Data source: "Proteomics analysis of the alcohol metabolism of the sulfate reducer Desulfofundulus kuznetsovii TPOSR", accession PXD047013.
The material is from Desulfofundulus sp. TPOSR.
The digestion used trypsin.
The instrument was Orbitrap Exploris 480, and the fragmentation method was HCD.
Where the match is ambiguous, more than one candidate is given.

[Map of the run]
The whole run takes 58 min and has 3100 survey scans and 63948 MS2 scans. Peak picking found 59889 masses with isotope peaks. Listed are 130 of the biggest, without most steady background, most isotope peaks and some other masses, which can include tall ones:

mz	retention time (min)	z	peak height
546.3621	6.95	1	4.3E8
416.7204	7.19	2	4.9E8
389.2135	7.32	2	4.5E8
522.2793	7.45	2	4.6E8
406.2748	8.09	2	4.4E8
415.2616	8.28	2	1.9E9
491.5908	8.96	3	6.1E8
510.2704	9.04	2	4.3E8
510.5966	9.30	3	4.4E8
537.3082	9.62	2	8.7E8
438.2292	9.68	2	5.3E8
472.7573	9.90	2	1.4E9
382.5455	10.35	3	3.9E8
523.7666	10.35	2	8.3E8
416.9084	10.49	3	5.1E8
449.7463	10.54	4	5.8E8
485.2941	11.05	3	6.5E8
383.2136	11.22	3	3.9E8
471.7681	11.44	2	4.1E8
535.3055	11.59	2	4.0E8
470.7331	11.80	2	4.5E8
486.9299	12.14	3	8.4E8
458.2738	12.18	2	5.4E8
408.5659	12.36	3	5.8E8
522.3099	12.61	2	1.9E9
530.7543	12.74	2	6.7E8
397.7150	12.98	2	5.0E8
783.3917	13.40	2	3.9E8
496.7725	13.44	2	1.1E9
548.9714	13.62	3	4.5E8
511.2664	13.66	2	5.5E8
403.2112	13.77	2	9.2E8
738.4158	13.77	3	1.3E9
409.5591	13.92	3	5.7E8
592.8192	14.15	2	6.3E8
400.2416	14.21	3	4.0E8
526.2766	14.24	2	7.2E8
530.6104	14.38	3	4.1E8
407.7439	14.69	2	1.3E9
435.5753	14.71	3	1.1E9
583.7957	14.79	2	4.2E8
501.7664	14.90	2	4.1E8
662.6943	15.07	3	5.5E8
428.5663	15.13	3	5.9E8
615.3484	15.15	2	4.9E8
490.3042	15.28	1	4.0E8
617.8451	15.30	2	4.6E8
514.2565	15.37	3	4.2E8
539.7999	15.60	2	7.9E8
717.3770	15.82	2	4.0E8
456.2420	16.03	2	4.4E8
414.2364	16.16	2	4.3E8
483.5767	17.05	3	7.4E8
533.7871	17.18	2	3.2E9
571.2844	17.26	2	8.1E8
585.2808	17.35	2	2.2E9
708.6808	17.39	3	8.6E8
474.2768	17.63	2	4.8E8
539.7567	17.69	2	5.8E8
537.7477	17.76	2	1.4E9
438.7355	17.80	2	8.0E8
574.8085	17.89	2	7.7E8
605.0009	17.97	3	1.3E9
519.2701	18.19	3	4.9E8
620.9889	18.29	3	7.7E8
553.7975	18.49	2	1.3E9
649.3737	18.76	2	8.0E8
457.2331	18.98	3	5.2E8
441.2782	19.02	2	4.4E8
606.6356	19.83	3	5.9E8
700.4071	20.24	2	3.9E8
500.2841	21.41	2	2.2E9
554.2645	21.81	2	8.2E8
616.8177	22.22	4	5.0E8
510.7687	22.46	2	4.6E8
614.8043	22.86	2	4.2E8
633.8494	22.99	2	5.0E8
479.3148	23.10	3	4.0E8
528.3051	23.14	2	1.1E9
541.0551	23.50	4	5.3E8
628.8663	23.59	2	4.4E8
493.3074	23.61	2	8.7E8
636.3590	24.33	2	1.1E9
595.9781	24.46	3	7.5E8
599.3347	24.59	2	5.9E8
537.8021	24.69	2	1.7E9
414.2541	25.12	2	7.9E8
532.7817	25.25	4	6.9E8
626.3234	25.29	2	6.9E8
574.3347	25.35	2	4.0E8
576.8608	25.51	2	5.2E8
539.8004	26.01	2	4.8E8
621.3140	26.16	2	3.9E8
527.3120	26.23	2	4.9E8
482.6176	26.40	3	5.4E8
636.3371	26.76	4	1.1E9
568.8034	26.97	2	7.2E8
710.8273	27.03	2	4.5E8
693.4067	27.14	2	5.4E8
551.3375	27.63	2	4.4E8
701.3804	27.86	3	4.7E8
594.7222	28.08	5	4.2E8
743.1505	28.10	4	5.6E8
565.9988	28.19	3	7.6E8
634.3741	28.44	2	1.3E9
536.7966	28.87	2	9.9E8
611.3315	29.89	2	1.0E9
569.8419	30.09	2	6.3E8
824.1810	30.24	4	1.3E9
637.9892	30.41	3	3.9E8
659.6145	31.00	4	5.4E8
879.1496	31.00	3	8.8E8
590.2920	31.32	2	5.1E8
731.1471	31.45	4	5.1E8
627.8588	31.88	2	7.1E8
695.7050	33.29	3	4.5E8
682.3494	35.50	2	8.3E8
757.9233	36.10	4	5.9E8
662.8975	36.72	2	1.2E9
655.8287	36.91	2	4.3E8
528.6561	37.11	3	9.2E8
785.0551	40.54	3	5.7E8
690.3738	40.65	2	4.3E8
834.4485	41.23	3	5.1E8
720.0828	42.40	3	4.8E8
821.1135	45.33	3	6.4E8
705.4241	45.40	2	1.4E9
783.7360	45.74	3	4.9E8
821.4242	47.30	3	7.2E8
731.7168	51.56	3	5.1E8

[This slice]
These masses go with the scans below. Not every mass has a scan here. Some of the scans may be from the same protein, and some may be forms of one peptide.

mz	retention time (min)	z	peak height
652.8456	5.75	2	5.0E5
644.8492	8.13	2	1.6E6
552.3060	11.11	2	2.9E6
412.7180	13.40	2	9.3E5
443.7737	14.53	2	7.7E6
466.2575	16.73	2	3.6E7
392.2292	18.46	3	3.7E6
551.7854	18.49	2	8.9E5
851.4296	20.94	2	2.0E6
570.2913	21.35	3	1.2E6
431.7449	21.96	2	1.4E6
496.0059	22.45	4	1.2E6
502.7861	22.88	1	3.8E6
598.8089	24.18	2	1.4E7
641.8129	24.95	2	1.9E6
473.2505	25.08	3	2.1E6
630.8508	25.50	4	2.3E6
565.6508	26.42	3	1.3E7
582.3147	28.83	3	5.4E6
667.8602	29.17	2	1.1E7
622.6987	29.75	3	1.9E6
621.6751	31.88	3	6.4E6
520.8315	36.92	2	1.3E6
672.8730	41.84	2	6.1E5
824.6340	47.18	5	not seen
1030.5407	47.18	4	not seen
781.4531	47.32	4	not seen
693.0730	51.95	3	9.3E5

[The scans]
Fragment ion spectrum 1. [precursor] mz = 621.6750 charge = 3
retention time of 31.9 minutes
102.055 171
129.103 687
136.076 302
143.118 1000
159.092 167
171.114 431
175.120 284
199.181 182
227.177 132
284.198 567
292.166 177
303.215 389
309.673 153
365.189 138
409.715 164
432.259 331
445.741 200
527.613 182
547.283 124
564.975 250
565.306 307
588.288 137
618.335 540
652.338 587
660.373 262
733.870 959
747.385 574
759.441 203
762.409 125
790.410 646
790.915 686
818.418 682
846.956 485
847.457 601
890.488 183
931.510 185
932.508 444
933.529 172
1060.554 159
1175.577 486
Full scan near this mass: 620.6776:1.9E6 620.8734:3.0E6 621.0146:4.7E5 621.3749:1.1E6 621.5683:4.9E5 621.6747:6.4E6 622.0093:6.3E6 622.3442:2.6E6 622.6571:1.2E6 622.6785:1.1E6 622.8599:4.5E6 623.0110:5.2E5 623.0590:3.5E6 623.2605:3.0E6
Top candidate: NLGEALRRIAEGAAMIR with a sodium ion in place of a proton (+21.982 Da) (unlocalised)
Confidence: toss-up, 40%
Fragment annotation: 818.42: y(8), 747.39: y(7), 618.34: y(6), 932.51: b(8), 175.12: y(1), 931.51: y(9), 102.06: imm. E, 409.72: y(8)(2+), 309.67: y(6)(2+), 365.19: y(7)-H2O(2+)

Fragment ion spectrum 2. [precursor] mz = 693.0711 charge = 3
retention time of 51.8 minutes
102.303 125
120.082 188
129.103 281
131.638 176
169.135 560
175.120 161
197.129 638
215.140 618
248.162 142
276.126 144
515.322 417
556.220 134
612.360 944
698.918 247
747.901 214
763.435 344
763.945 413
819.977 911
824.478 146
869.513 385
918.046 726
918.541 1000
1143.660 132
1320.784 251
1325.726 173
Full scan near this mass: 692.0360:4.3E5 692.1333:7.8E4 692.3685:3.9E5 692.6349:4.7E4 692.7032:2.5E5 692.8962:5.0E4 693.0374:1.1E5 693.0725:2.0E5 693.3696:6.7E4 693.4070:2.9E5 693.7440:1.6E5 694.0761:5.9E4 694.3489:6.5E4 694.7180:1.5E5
Top candidate: EIPVLEALARVEEIPGLTK
Confidence: very likely, 90%
Fragment annotation: 918.54: b(9)-H2O, 612.36: y(17)(3+), 819.98: y(15)(2+), 918.05: y(17)(2+), 197.13: int. PV, 215.14: a(2), 169.14: int. PV-CO, 515.32: y(5), 869.51: y(16)(2+), 763.44: y(14)(2+), 129.10: y(1)-H2O, 698.92: y(13)(2+), 248.16: y(2)

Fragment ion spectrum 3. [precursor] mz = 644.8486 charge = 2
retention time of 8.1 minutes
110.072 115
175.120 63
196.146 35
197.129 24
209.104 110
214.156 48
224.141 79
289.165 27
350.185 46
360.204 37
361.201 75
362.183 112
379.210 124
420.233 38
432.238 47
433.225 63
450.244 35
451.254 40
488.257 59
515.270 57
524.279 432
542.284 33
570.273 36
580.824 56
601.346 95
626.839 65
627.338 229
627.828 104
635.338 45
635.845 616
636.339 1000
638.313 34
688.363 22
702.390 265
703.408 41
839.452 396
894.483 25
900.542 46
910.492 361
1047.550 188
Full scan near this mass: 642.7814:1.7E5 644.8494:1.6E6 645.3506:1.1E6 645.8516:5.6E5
Top candidate: QLHAHTLQANR
Confidence: near certain, 99%
Fragment annotation: 636.34: p-NH3(2+), 635.85: p-H2O(2+), 524.28: y(9)(2+), 839.45: y(7), 910.49: y(8), 702.39: y(6), 1047.55: y(9), 379.21: b(3), 110.07: imm. H, 362.18: b(3)-NH3, 209.10: int. HA, 601.35: y(5), 224.14: b(2)-H2O, 361.20: b(3)-H2O, 433.23: b(4)-NH3, 175.12: y(1), 488.26: y(4), 515.27: y(9)-H2O(2+), 580.82: y(10)(2+), 214.16: a(2), 432.24: b(4)-H2O, 420.23: y(7)(2+), 360.20: y(3), 570.27: b(5)-NH3, 450.24: b(4), 289.17: y(2), 688.36: b(6)

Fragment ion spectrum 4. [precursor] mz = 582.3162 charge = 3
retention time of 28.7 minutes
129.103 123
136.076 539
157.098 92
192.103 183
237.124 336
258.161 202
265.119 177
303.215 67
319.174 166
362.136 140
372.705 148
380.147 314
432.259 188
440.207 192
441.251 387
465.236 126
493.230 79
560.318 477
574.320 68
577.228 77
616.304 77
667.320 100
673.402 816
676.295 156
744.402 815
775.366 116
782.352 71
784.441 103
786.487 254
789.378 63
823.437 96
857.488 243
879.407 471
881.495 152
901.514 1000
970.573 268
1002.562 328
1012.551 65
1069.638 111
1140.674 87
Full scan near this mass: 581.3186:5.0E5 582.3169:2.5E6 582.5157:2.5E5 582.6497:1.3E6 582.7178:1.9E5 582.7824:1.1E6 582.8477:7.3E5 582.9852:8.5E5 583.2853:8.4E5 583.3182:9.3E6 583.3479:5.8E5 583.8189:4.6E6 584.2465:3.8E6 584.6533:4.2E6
Top candidate: VGGDEFAVILPQTDRK
Confidence: near certain, 99%
Fragment annotation: 744.40: y(6), 970.57: y(8), 857.49: y(7), 676.30: b(7), 372.71: y(6)(2+), 129.10: a(2), 775.37: b(8), 1069.64: y(9), 823.44: y(15)(2+), 157.10: b(2), 1140.67: y(10), 303.22: y(2)

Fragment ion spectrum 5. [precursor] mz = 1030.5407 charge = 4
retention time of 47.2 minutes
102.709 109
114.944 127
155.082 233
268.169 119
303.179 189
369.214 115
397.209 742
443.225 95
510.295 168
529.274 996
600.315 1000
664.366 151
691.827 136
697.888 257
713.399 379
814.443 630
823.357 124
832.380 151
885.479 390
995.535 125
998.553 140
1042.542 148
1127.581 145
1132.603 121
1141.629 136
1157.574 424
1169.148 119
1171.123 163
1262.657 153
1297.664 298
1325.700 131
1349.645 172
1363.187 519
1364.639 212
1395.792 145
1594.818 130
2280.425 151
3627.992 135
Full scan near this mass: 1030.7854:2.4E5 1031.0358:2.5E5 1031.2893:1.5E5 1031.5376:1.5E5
Top candidate: AIVAATTHYNDPQVLAEVSKDLGEAMPGLEIATIAPEQR
Confidence: very likely, 90%
Fragment annotation: 600.32: y(5), 529.27: y(4), 397.21: int. PGLE, 814.44: y(7), 1363.19: b(26)(2+), 1157.57: b(11), 885.48: y(8), 713.40: y(6), 1297.66: b(25)(2+), 697.89: y(13)(2+), 155.08: int. PG, 1364.64: b(13)-H2O, 303.18: y(2), 510.30: int. PGLEI, 1042.54: b(10), 998.55: y(9), 691.83: b(13)(2+), 1594.82: b(15)

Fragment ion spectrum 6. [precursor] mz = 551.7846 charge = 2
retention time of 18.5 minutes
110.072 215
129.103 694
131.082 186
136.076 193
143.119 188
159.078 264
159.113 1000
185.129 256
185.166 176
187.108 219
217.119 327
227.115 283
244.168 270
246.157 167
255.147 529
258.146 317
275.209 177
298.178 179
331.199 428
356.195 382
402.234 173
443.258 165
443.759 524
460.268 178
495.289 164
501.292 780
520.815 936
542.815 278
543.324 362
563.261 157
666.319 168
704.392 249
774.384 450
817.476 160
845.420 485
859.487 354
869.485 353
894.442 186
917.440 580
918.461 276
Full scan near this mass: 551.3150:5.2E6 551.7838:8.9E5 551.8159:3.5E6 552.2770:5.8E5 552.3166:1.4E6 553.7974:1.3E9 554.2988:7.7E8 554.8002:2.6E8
Top candidate: SAVAGWEAPSK
Confidence: near certain, 99%
Fragment annotation: 129.10: y(1)-H2O, 845.42: y(8), 774.38: y(7), 331.20: y(3), 217.12: y(2)-NH3, 258.15: b(3), 159.08: b(2), 131.08: a(2), 402.23: y(4)

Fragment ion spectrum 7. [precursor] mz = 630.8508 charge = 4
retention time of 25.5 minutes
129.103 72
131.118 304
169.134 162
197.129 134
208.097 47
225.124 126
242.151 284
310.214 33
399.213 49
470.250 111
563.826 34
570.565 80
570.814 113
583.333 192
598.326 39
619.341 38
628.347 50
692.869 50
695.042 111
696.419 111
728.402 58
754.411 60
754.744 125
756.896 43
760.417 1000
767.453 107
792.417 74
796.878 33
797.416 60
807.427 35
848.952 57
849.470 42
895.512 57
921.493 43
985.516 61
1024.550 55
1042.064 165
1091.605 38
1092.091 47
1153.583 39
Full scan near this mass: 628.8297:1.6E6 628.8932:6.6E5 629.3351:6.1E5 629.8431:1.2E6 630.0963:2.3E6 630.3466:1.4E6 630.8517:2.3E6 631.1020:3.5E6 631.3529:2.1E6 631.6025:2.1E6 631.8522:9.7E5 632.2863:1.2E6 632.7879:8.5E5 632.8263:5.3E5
Top candidate: LQPVLQFREQKEEQAILAHSR
Confidence: near certain, 99%
Fragment annotation: 760.42: y(19)(3+), 242.15: b(2), 583.33: y(5), 1042.06: y(17)(2+), 169.13: int. PV-CO, 197.13: int. PV, 225.12: b(2)-NH3, 570.81: y(19)(4+) isotope, 695.04: y(17)(3+), 470.25: y(4), 696.42: y(6), 767.45: y(7), 570.57: y(19)(4+), 985.52: y(16)(2+), 895.51: y(8), 1024.55: y(9), 399.21: y(3), 921.49: y(15)(2+), 1153.58: y(10), 1091.61: y(18)(2+), 310.21: int. PVL

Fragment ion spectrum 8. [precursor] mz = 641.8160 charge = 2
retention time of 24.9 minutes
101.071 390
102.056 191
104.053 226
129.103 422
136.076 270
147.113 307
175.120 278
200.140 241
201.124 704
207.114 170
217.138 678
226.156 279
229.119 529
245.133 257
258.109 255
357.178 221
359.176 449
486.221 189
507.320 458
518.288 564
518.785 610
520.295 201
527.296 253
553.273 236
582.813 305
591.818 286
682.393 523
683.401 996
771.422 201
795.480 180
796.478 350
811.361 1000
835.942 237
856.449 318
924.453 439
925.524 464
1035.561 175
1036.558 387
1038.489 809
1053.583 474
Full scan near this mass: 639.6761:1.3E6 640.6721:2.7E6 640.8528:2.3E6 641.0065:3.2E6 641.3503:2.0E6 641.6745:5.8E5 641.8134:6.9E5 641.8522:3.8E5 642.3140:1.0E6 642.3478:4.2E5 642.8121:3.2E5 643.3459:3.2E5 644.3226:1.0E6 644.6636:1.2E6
Top candidate: MLNIEESAGYR
Confidence: very likely, 90%
Fragment annotation: 811.36: y(7), 1038.49: y(9), 217.14: a(2), 359.18: b(3), 924.45: y(8), 175.12: y(1), 136.08: imm. Y, 245.13: b(2), 553.27: y(5), 104.05: imm. M, 357.18: int. NIE, 102.06: imm. E, 486.22: int. NIEE

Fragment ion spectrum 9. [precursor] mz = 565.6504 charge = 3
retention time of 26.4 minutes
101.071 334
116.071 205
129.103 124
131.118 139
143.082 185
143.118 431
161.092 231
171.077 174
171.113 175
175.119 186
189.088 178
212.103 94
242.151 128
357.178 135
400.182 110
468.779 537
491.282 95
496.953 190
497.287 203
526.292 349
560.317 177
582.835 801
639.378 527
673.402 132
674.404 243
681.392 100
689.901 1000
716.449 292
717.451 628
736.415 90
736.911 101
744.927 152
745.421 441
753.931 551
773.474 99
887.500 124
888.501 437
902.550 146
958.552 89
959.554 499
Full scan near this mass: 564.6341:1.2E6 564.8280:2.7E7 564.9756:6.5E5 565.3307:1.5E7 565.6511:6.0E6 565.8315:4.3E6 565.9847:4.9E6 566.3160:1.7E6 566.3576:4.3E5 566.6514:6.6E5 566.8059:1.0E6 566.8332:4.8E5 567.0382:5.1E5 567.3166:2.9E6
Top candidate: STQTILDAANHVIRR
Confidence: near certain, 99%
Fragment annotation: 689.90: y(12)(2+), 582.84: y(10)(2+), 753.93: y(13)(2+), 468.78: y(8)(2+), 639.38: y(11)(2+), 745.42: y(13)-NH3(2+), 526.29: y(9)(2+), 101.07: imm. Q, 161.09: a(2), 175.12: y(1), 143.08: int. AA, 189.09: b(2), 171.08: b(2)-H2O, 744.93: y(13)-H2O(2+), 400.18: b(4)-H2O, 681.39: y(12)-NH3(2+)

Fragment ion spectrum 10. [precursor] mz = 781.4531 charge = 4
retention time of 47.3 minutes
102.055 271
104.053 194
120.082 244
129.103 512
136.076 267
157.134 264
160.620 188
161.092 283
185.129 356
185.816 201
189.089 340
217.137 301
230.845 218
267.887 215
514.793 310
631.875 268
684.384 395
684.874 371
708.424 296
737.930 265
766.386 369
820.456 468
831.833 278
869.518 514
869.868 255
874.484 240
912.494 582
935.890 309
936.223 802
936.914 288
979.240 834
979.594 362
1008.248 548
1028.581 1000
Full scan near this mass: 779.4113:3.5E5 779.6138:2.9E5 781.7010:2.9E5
Top candidate: TSESILEQIKKLIIEGQLAPGDKLLTER
Confidence: toss-up, 60%
Fragment annotation: 1028.58: y(9), 936.22: y(25)(3+) isotope, 820.46: y(15)(2+), 189.09: b(2), 514.79: y(9)(2+), 935.89: y(25)(3+), 161.09: a(2), 102.06: imm. E

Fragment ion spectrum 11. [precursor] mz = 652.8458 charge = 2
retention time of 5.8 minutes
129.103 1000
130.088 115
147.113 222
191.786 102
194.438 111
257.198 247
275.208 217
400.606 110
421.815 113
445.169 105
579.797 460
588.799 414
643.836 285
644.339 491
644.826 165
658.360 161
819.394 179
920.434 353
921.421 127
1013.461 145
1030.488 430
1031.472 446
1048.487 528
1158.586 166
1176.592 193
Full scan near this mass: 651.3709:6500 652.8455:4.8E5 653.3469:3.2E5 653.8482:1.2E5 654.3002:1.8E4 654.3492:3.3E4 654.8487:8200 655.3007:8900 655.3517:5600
Top candidate: unidentified

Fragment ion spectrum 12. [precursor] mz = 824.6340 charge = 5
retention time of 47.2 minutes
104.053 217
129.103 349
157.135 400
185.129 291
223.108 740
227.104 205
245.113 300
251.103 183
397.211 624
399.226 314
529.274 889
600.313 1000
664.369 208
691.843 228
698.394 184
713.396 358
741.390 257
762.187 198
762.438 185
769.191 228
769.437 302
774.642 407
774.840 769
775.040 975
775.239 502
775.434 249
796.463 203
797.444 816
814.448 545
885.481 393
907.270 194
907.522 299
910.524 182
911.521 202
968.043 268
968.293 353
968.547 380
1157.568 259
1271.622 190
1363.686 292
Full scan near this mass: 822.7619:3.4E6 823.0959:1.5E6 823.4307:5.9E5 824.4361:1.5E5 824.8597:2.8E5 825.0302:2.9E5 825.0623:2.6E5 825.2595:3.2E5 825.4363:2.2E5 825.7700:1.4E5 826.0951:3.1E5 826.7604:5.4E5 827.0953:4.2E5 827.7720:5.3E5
Same neutral mass as scan 5, in a different charge state and at about the same time. The peaks in common include scan 5's b(11), b(13)(2+), y(4), y(5), y(6), y(7) and y(8).
Top candidate: AIVAATTHYNDPQVLAEVSKDLGEAMPGLEIATIAPEQR
Confidence: toss-up, 60%
Fragment annotation: 600.31: y(5), 529.27: y(4), 397.21: int. PGLE, 814.45: y(7), 157.14: a(2), 885.48: y(8), 713.40: y(6), 185.13: b(2), 1157.57: b(11), 691.84: b(13)(2+), 104.05: imm. M

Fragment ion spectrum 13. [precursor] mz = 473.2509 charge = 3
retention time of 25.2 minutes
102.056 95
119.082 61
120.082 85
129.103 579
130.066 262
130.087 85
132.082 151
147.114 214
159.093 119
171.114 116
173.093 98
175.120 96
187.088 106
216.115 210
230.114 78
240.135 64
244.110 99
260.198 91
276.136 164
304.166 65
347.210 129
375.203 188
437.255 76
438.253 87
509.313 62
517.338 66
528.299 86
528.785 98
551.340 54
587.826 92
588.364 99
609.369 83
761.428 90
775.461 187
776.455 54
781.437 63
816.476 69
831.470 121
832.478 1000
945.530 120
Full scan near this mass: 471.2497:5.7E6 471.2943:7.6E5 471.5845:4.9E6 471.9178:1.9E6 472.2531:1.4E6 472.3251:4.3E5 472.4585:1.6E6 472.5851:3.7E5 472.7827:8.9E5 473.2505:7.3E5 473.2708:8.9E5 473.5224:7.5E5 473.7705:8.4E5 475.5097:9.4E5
Top candidate: GWTQEDLAEKLK
Confidence: near certain, 99%
Fragment annotation: 129.10: y(1)-H2O, 147.11: y(1), 216.12: a(2), 945.53: y(8), 159.09: imm. W, 244.11: b(2), 528.79: y(9)-NH3(2+), 102.06: imm. E, 587.83: y(10)(2+), 260.20: y(2), 528.30: y(9)-H2O(2+), 130.09: y(1)-NH3, 517.34: y(4)

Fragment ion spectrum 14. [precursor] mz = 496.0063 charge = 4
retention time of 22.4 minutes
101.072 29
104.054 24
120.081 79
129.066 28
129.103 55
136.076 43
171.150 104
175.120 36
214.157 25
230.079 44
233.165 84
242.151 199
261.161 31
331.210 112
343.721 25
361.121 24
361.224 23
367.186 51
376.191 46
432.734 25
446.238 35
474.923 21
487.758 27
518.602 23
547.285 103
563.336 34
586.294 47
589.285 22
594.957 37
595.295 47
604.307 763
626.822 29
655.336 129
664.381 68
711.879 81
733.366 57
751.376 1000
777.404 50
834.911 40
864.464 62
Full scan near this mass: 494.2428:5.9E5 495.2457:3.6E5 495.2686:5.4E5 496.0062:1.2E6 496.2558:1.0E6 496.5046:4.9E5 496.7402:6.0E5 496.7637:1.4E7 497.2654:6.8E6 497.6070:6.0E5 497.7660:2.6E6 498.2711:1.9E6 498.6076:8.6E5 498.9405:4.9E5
Top candidate: VVNDMLGHEQGDELLRR
Confidence: near certain, 99%
Fragment annotation: 655.34: y(11)(2+), 171.15: a(2), 711.88: y(12)(2+), 777.40: y(13)(2+), 595.30: y(15)(3+) isotope, 834.91: y(14)(2+), 594.96: y(15)(3+), 175.12: y(1), 626.82: y(10)(2+), 101.07: imm. Q, 343.72: y(5)(2+), 104.05: imm. M, 518.60: y(13)(3+), 474.92: y(12)(3+)

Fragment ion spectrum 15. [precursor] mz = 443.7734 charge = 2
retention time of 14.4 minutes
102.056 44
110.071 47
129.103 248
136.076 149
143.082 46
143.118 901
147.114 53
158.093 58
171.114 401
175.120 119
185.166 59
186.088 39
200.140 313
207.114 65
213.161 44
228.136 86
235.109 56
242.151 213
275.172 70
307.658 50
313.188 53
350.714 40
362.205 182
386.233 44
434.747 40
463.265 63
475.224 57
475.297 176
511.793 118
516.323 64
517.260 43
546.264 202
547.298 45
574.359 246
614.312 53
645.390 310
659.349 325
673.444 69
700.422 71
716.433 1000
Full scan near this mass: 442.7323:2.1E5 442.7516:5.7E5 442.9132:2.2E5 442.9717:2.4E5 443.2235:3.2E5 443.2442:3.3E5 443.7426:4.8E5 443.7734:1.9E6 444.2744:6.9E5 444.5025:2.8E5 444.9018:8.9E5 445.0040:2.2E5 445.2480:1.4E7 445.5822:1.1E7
Top candidate: AVAAVISGAK
Confidence: near certain, 99%
Fragment annotation: 716.43: y(8), 143.12: a(2), 171.11: b(2), 200.14: y(2)-H2O, 645.39: y(7), 129.10: y(1)-H2O, 574.36: y(6), 242.15: b(3), 362.21: y(4), 275.17: y(3), 185.17: int. VI-CO, 313.19: b(4), 147.11: y(1), 143.08: int. AA, 213.16: int. VI

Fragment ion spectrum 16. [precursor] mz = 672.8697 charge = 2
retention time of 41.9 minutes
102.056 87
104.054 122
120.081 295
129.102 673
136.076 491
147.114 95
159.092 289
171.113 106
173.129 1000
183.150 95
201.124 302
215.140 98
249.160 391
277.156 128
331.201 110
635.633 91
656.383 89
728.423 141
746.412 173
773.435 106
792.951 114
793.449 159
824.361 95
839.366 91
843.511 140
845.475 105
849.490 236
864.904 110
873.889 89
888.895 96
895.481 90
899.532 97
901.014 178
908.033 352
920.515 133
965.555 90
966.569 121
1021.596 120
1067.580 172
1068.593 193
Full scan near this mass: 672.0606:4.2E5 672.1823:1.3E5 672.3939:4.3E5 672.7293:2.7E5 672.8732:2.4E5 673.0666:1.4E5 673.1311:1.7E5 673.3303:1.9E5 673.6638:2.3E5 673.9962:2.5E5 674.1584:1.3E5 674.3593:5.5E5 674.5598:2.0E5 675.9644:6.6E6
Top candidate: none found

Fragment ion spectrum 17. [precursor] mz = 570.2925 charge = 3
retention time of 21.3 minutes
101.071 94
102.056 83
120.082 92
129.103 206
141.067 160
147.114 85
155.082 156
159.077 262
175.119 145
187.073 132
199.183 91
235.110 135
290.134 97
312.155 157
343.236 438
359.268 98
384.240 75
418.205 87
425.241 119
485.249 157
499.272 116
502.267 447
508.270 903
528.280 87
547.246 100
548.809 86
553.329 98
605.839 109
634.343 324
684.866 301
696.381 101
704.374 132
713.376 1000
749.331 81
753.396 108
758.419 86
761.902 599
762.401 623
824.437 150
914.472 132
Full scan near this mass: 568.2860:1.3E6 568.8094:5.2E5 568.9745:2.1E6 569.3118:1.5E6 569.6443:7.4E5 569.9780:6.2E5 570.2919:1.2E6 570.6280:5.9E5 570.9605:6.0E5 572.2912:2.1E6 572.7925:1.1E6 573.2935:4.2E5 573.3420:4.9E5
Top candidate: GEPGTGNVVEAVRHMR
Confidence: very likely, 90%
Fragment annotation: 713.38: y(13)(2+), 508.27: y(14)(3+), 762.40: y(14)(2+) isotope, 761.90: y(14)(2+), 634.34: y(11)(2+), 684.87: y(12)(2+), 159.08: a(2), 175.12: y(1), 187.07: b(2), 704.37: y(13)-H2O(2+), 499.27: y(8)(2+), 753.40: y(14)-NH3(2+), 548.81: y(9)(2+), 102.06: imm. E

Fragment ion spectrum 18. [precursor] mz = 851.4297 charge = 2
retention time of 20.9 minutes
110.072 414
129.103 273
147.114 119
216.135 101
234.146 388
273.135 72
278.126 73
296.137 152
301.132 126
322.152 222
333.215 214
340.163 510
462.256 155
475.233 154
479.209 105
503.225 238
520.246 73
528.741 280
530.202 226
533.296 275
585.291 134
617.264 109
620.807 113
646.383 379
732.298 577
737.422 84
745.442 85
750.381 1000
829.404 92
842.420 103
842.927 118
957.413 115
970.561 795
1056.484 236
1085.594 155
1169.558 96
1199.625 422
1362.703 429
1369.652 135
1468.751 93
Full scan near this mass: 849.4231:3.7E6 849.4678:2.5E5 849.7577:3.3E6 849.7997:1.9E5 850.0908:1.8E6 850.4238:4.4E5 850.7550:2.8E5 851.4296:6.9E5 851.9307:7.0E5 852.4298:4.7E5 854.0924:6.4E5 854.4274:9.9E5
Top candidate: TTHYNDPQVLAEVSK
Confidence: near certain, 99%
Fragment annotation: 750.38: y(13)(2+), 970.56: y(9), 732.30: b(6), 340.16: b(3), 1362.70: y(12), 1199.63: y(11), 110.07: imm. H, 234.15: y(2), 646.38: y(6), 528.74: b(9)(2+), 533.30: y(5), 129.10: y(1)-H2O, 503.23: b(4), 1056.48: b(9), 530.20: int. HYND, 322.15: b(3)-H2O, 333.22: y(3), 462.26: y(4), 1085.59: y(10), 475.23: a(4), 1369.65: b(12), 585.29: b(10)(2+), 301.13: int. HY, 147.11: y(1), 842.93: p-NH3(2+), 957.41: b(8), 620.81: b(11)(2+), 617.26: b(5), 479.21: b(8)(2+), 842.42: p-H2O(2+), 216.14: y(2)-H2O, 1169.56: b(10), 745.44: y(7), 273.14: int. HY-CO

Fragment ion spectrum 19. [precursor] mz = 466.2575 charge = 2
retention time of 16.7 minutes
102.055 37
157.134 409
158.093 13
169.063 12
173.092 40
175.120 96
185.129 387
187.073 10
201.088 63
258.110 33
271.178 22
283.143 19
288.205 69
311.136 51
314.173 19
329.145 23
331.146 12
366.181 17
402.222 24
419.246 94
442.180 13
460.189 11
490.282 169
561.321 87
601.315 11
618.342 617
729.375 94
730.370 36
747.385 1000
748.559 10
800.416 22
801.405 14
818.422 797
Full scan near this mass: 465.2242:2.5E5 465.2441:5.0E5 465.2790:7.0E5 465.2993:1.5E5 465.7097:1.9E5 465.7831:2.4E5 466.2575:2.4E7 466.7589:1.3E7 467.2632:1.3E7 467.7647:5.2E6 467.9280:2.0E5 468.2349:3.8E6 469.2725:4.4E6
Top candidate: IAEGAAMIR
Confidence: near certain, 99%
Fragment annotation: 747.39: y(7), 818.42: y(8), 618.34: y(6), 157.13: a(2), 185.13: b(2), 490.28: y(4), 175.12: y(1), 729.38: y(7)-H2O, 419.25: y(3), 561.32: y(5), 288.21: y(2), 201.09: int. AE, 173.09: int. AE-CO, 102.06: imm. E, 258.11: int. AEG, 402.22: y(3)-NH3, 329.15: int. AEGA, 271.18: y(2)-NH3, 800.42: y(8)-H2O, 314.17: b(3), 158.09: y(1)-NH3, 169.06: int. EG-H2O, 331.15: int. GAAM, 601.32: y(6)-NH3, 187.07: int. EG

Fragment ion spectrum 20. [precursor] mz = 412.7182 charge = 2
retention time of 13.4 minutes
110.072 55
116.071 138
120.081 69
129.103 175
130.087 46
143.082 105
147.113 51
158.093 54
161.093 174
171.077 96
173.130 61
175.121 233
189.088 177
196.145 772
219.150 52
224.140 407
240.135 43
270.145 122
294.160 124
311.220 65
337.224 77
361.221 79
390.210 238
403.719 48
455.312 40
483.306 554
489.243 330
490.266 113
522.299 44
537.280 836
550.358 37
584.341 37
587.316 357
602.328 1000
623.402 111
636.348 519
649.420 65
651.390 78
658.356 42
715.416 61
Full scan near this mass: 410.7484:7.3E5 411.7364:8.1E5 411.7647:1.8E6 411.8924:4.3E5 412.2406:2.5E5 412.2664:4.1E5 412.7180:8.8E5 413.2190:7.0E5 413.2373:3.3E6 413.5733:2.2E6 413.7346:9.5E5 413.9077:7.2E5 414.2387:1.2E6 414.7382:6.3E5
Top candidate: STVFSQR
Confidence: very likely, 95%
Fragment annotation: 537.28: y(4), 636.35: y(5), 390.21: y(3), 175.12: y(1), 189.09: b(2), 161.09: a(2), 270.15: b(3)-H2O, 171.08: b(2)-H2O, 120.08: imm. F, 158.09: y(1)-NH3

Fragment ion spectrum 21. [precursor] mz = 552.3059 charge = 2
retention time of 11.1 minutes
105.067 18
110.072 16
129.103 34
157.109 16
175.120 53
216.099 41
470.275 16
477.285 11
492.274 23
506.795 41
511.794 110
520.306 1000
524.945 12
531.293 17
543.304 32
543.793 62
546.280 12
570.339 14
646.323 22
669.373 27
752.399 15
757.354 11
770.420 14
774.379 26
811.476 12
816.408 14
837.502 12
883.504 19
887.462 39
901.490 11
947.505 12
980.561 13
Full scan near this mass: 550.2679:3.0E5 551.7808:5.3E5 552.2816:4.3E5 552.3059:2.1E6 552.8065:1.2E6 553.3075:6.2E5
Top candidate: RIAEGAAM(ox)IR
Confidence: very likely, 90%
Fragment annotation: 520.31: p-CH4SO(2+), 543.79: p-NH3(2+), 175.12: y(1), 543.30: p-H2O(2+), 669.37: b(7), 883.50: y(9)-CH4SO, 470.28: b(4), 157.11: y(1)-H2O, 570.34: y(6)-CH4SO, 770.42: y(8)-CH4SO, 816.41: b(8), 947.51: y(9)

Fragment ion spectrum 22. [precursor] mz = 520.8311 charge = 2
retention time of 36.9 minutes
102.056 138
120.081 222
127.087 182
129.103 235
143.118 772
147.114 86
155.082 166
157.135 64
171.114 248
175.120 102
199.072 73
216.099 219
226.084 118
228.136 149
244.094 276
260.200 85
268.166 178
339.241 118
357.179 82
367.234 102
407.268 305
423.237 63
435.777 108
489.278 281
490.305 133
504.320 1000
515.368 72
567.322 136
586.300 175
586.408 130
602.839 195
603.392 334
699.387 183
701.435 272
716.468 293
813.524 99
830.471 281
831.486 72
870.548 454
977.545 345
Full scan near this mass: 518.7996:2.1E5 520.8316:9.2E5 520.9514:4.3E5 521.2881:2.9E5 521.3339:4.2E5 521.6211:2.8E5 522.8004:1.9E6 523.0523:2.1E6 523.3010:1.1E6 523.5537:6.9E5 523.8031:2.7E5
Top candidate: AVGPLVPFLK
Confidence: near certain, 99%
Fragment annotation: 504.32: y(4), 143.12: a(2), 870.55: y(8), 603.39: y(5), 407.27: y(3), 716.47: y(6), 171.11: b(2), 129.10: y(1)-H2O, 120.08: imm. F, 127.09: int. GP-CO, 268.17: int. GPL, 155.08: int. GP, 228.14: b(3), 435.78: y(8)(2+), 367.23: int. VGPL, 813.52: y(7), 147.11: y(1), 260.20: y(2)
Probably co-isolated: NELAGVFEDALKVR (3+, m/z 520.95): 175.12: y(1), 244.09: b(2), 357.18: b(3), 515.37: y(4), 586.41: y(5), 701.44: y(6), 830.47: y(7), 977.55: y(8)

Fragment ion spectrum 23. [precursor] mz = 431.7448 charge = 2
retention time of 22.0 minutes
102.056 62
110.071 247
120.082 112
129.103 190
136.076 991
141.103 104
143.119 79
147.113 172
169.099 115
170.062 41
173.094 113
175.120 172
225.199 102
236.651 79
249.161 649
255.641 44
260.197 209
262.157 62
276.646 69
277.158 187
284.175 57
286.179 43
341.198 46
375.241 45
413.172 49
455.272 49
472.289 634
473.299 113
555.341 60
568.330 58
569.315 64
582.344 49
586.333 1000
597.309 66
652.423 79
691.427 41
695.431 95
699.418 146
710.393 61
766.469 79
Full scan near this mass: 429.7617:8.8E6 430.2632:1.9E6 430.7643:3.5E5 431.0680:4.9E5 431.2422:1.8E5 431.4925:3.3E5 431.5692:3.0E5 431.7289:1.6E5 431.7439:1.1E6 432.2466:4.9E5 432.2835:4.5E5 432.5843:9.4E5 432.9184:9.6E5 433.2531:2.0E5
Top candidate: YLNPLSR
Confidence: near certain, 98%
Fragment annotation: 586.33: y(5), 136.08: imm. Y, 249.16: a(2), 472.29: y(4), 277.16: b(2), 175.12: y(1), 699.42: y(6), 236.65: y(4)(2+), 569.32: y(5)-NH3, 262.16: y(2), 568.33: y(5)-H2O, 375.24: y(3)

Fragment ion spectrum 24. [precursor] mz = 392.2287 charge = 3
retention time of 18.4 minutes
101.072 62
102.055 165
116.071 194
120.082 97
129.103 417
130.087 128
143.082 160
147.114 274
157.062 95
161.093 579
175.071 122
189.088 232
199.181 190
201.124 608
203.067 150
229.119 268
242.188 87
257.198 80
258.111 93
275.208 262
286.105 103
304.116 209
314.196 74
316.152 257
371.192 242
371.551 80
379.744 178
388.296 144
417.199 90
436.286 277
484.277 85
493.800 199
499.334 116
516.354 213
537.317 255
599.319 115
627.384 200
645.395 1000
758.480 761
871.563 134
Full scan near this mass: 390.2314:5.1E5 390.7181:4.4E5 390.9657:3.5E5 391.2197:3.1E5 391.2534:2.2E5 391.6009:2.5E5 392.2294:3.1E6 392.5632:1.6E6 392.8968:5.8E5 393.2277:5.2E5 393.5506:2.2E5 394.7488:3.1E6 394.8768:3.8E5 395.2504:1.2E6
Top candidate: SESILEQIKK
Confidence: very likely, 90%
Also possible: SSEILEQIKK - long shot, 10%
Two adjacent residues could be the other way round.
Fragment annotation, assuming the first: 645.40: y(5), 758.48: y(6), 201.12: int. SI, 129.10: y(1)-H2O, 436.29: y(7)(2+), 147.11: y(1), 275.21: y(2), 371.19: int. LEQ, 189.09: a(2), 516.35: y(4), 304.12: b(3), 627.38: y(5)-H2O, 379.74: y(6)(2+), 102.06: imm. E, 388.30: y(3), 871.56: y(7), 130.09: y(1)-NH3, 286.11: b(3)-H2O, 258.11: int. EQ, 417.20: b(4), 242.19: int. IK, 484.28: int. ILEQ, 257.20: y(2)-H2O, 314.20: y(5)-H2O(2+), 101.07: imm. Q

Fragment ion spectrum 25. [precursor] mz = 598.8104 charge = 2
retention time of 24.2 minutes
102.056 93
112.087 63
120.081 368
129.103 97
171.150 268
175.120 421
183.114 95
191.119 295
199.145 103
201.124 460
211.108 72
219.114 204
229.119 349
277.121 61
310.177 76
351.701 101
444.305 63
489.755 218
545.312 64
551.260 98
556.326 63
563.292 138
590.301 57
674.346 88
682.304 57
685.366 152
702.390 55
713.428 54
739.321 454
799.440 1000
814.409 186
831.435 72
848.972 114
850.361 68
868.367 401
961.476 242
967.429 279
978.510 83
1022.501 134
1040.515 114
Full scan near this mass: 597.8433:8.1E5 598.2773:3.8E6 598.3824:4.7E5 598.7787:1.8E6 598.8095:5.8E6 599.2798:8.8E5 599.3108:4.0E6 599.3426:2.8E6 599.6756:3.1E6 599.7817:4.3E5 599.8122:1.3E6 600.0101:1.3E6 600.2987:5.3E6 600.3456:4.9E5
Top candidate: AFFEEELRR
Confidence: near certain, 99%
Fragment annotation: 175.12: y(1), 120.08: imm. F, 191.12: a(2), 961.48: y(7)-NH3, 489.76: y(7)(2+), 219.11: b(2), 814.41: y(6)-NH3, 685.37: y(5)-NH3, 563.29: y(8)(2+), 1022.50: b(8), 351.70: y(5)(2+), 102.06: imm. E, 978.51: y(7), 831.44: y(6), 556.33: y(4)-NH3, 112.09: imm. R-NH3, 444.31: y(3), 590.30: p-NH3(2+), 702.39: y(5)

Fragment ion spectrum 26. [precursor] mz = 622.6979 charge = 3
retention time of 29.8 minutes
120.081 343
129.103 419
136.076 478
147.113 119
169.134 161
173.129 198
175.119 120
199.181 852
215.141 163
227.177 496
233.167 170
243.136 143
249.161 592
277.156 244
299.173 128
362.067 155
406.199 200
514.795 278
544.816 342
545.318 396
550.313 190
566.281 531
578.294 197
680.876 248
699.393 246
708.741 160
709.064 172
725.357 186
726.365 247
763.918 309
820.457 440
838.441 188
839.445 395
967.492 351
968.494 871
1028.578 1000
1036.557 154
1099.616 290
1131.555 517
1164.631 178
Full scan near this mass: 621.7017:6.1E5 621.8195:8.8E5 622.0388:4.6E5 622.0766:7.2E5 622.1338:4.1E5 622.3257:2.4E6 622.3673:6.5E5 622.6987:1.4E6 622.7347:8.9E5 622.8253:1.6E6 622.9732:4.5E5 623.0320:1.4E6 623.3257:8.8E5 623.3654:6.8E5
Top candidate: LIIEGQLAPGDKLLTER
Confidence: very likely, 90%
Fragment annotation: 1028.58: y(9), 199.18: a(2), 227.18: b(2), 820.46: y(15)(2+), 763.92: y(14)(2+), 1099.62: y(10), 514.80: y(9)(2+), 699.39: y(13)(2+), 550.31: y(10)(2+), 299.17: int. GQL, 175.12: y(1)

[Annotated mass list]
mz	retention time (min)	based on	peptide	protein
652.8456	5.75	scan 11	no label	-
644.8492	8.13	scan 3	QLHAHTLQANR	Flagellar FliJ protein (A0A1M6FX53)
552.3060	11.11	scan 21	RIAEGAAM(ox)IR	pdxS
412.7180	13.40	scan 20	STVFSQR	Transcriptional regulator, contains XRE-family HTH domain (A0A1M6KZK6)
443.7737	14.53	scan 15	AVAAVISGAK	ATP-dependent DNA helicase (A0A1M6IUB1)
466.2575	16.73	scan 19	IAEGAAMIR	pdxS
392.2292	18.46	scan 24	SESILEQIKK	Transcriptional regulator, GntR family (A0A1M6B7C8)
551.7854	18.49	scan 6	SAVAGWEAPSK	Transcriptional regulator, contains XRE-family HTH domain (A0A1M6KZK6)
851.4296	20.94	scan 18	TTHYNDPQVLAEVSK	pdxS
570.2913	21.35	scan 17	GEPGTGNVVEAVRHMR	pdxS
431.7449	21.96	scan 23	YLNPLSR	Polyprenyl synthetase (A0A1M6J6G8)
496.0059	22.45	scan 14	VVNDMLGHEQGDELLRR	PAS domain S-box-containing protein/diguanylate cyclase (GGDEF) domain-containing protein (A0A1M6MBR5)
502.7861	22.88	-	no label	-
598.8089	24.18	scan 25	AFFEEELRR	PAS domain S-box-containing protein/diguanylate cyclase (GGDEF) domain-containing protein (A0A1M6MBR5)
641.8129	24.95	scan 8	MLNIEESAGYR	DUF4351 domain-containing protein (A0A1M6HZT2)
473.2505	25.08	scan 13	GWTQEDLAEKLK	Transcriptional regulator, contains XRE-family HTH domain (A0A1M6KZK6)
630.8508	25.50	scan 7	LQPVLQFREQKEEQAILAHSR	Flagellar FliJ protein (A0A1M6FX53)
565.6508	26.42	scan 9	STQTILDAANHVIRR	ATP-dependent DNA helicase (A0A1M6IUB1)
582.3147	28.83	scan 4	VGGDEFAVILPQTDRK	PAS domain S-box-containing protein/diguanylate cyclase (GGDEF) domain-containing protein (A0A1M6MBR5)
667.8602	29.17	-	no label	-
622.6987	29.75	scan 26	LIIEGQLAPGDKLLTER	Transcriptional regulator, GntR family (A0A1M6B7C8)
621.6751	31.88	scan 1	NLGEALRRIAEGAAMIR with a sodium ion in place of a proton (+21.982 Da) (unlocalised) (only a guess)	pdxS, if the peptide is right
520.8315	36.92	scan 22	AVGPLVPFLK	Cof subfamily of IIB subfamily of haloacid dehalogenase superfamily/HAD-superfamily hydrolase, subfamily IIB (A0A1M6C419)
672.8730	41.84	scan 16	no label	-
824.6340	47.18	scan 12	AIVAATTHYNDPQVLAEVSKDLGEAMPGLEIATIAPEQR (uncertain)	pdxS, if the peptide is right
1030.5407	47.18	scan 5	AIVAATTHYNDPQVLAEVSKDLGEAMPGLEIATIAPEQR	pdxS
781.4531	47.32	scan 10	TSESILEQIKKLIIEGQLAPGDKLLTER (uncertain)	Transcriptional regulator, GntR family (A0A1M6B7C8), if the peptide is right
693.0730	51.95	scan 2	EIPVLEALARVEEIPGLTK	ATP-dependent DNA helicase (A0A1M6IUB1)

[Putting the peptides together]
- Scans 2, 9 and 15: 3 peptides of ATP-dependent DNA helicase (SAMN02745219_02421, A0A1M6IUB1, Desulfofundulus thermosubterraneus). These scans cover residues 137-146, 282-296 and 431-449 of its 734 residues.
- Scans 3 and 7: 2 peptides of Flagellar FliJ protein (SAMN02745219_01583, A0A1M6FX53, Desulfofundulus thermosubterraneus). These scans cover residues 8-28 and 116-126 of its 145 residues.
- Scans 4, 14 and 25: 3 peptides of PAS domain S-box-containing protein/diguanylate cyclase (GGDEF) domain-containing protein (SAMN02745219_03390, A0A1M6MBR5, Desulfofundulus thermosubterraneus). These scans cover residues 201-209, 230-246 and 264-279 of its 531 residues.
- Scans 5, 17, 18, 19 and 21: 5 peptides of Pyridoxal 5'-phosphate synthase subunit PdxS (pdxS, A0A1M6LG50, Desulfofundulus thermosubterraneus). These scans cover residues 138-147, 150-165 and 250-288 of its 294 residues. Scans 1 and 12 may belong here too.
- Scans 6, 13 and 20: 3 peptides of Transcriptional regulator, contains XRE-family HTH domain (SAMN02745219_03010, A0A1M6KZK6, Desulfofundulus thermosubterraneus). These scans cover residues 5-11, 20-31 and 35-45 of its 152 residues.
- Scans 24 and 26: 2 peptides of Transcriptional regulator, GntR family (SAMN02745219_00333, A0A1M6B7C8, Desulfofundulus thermosubterraneus). These scans cover residues 13-39 of its 245 residues. Scan 10 may belong here too.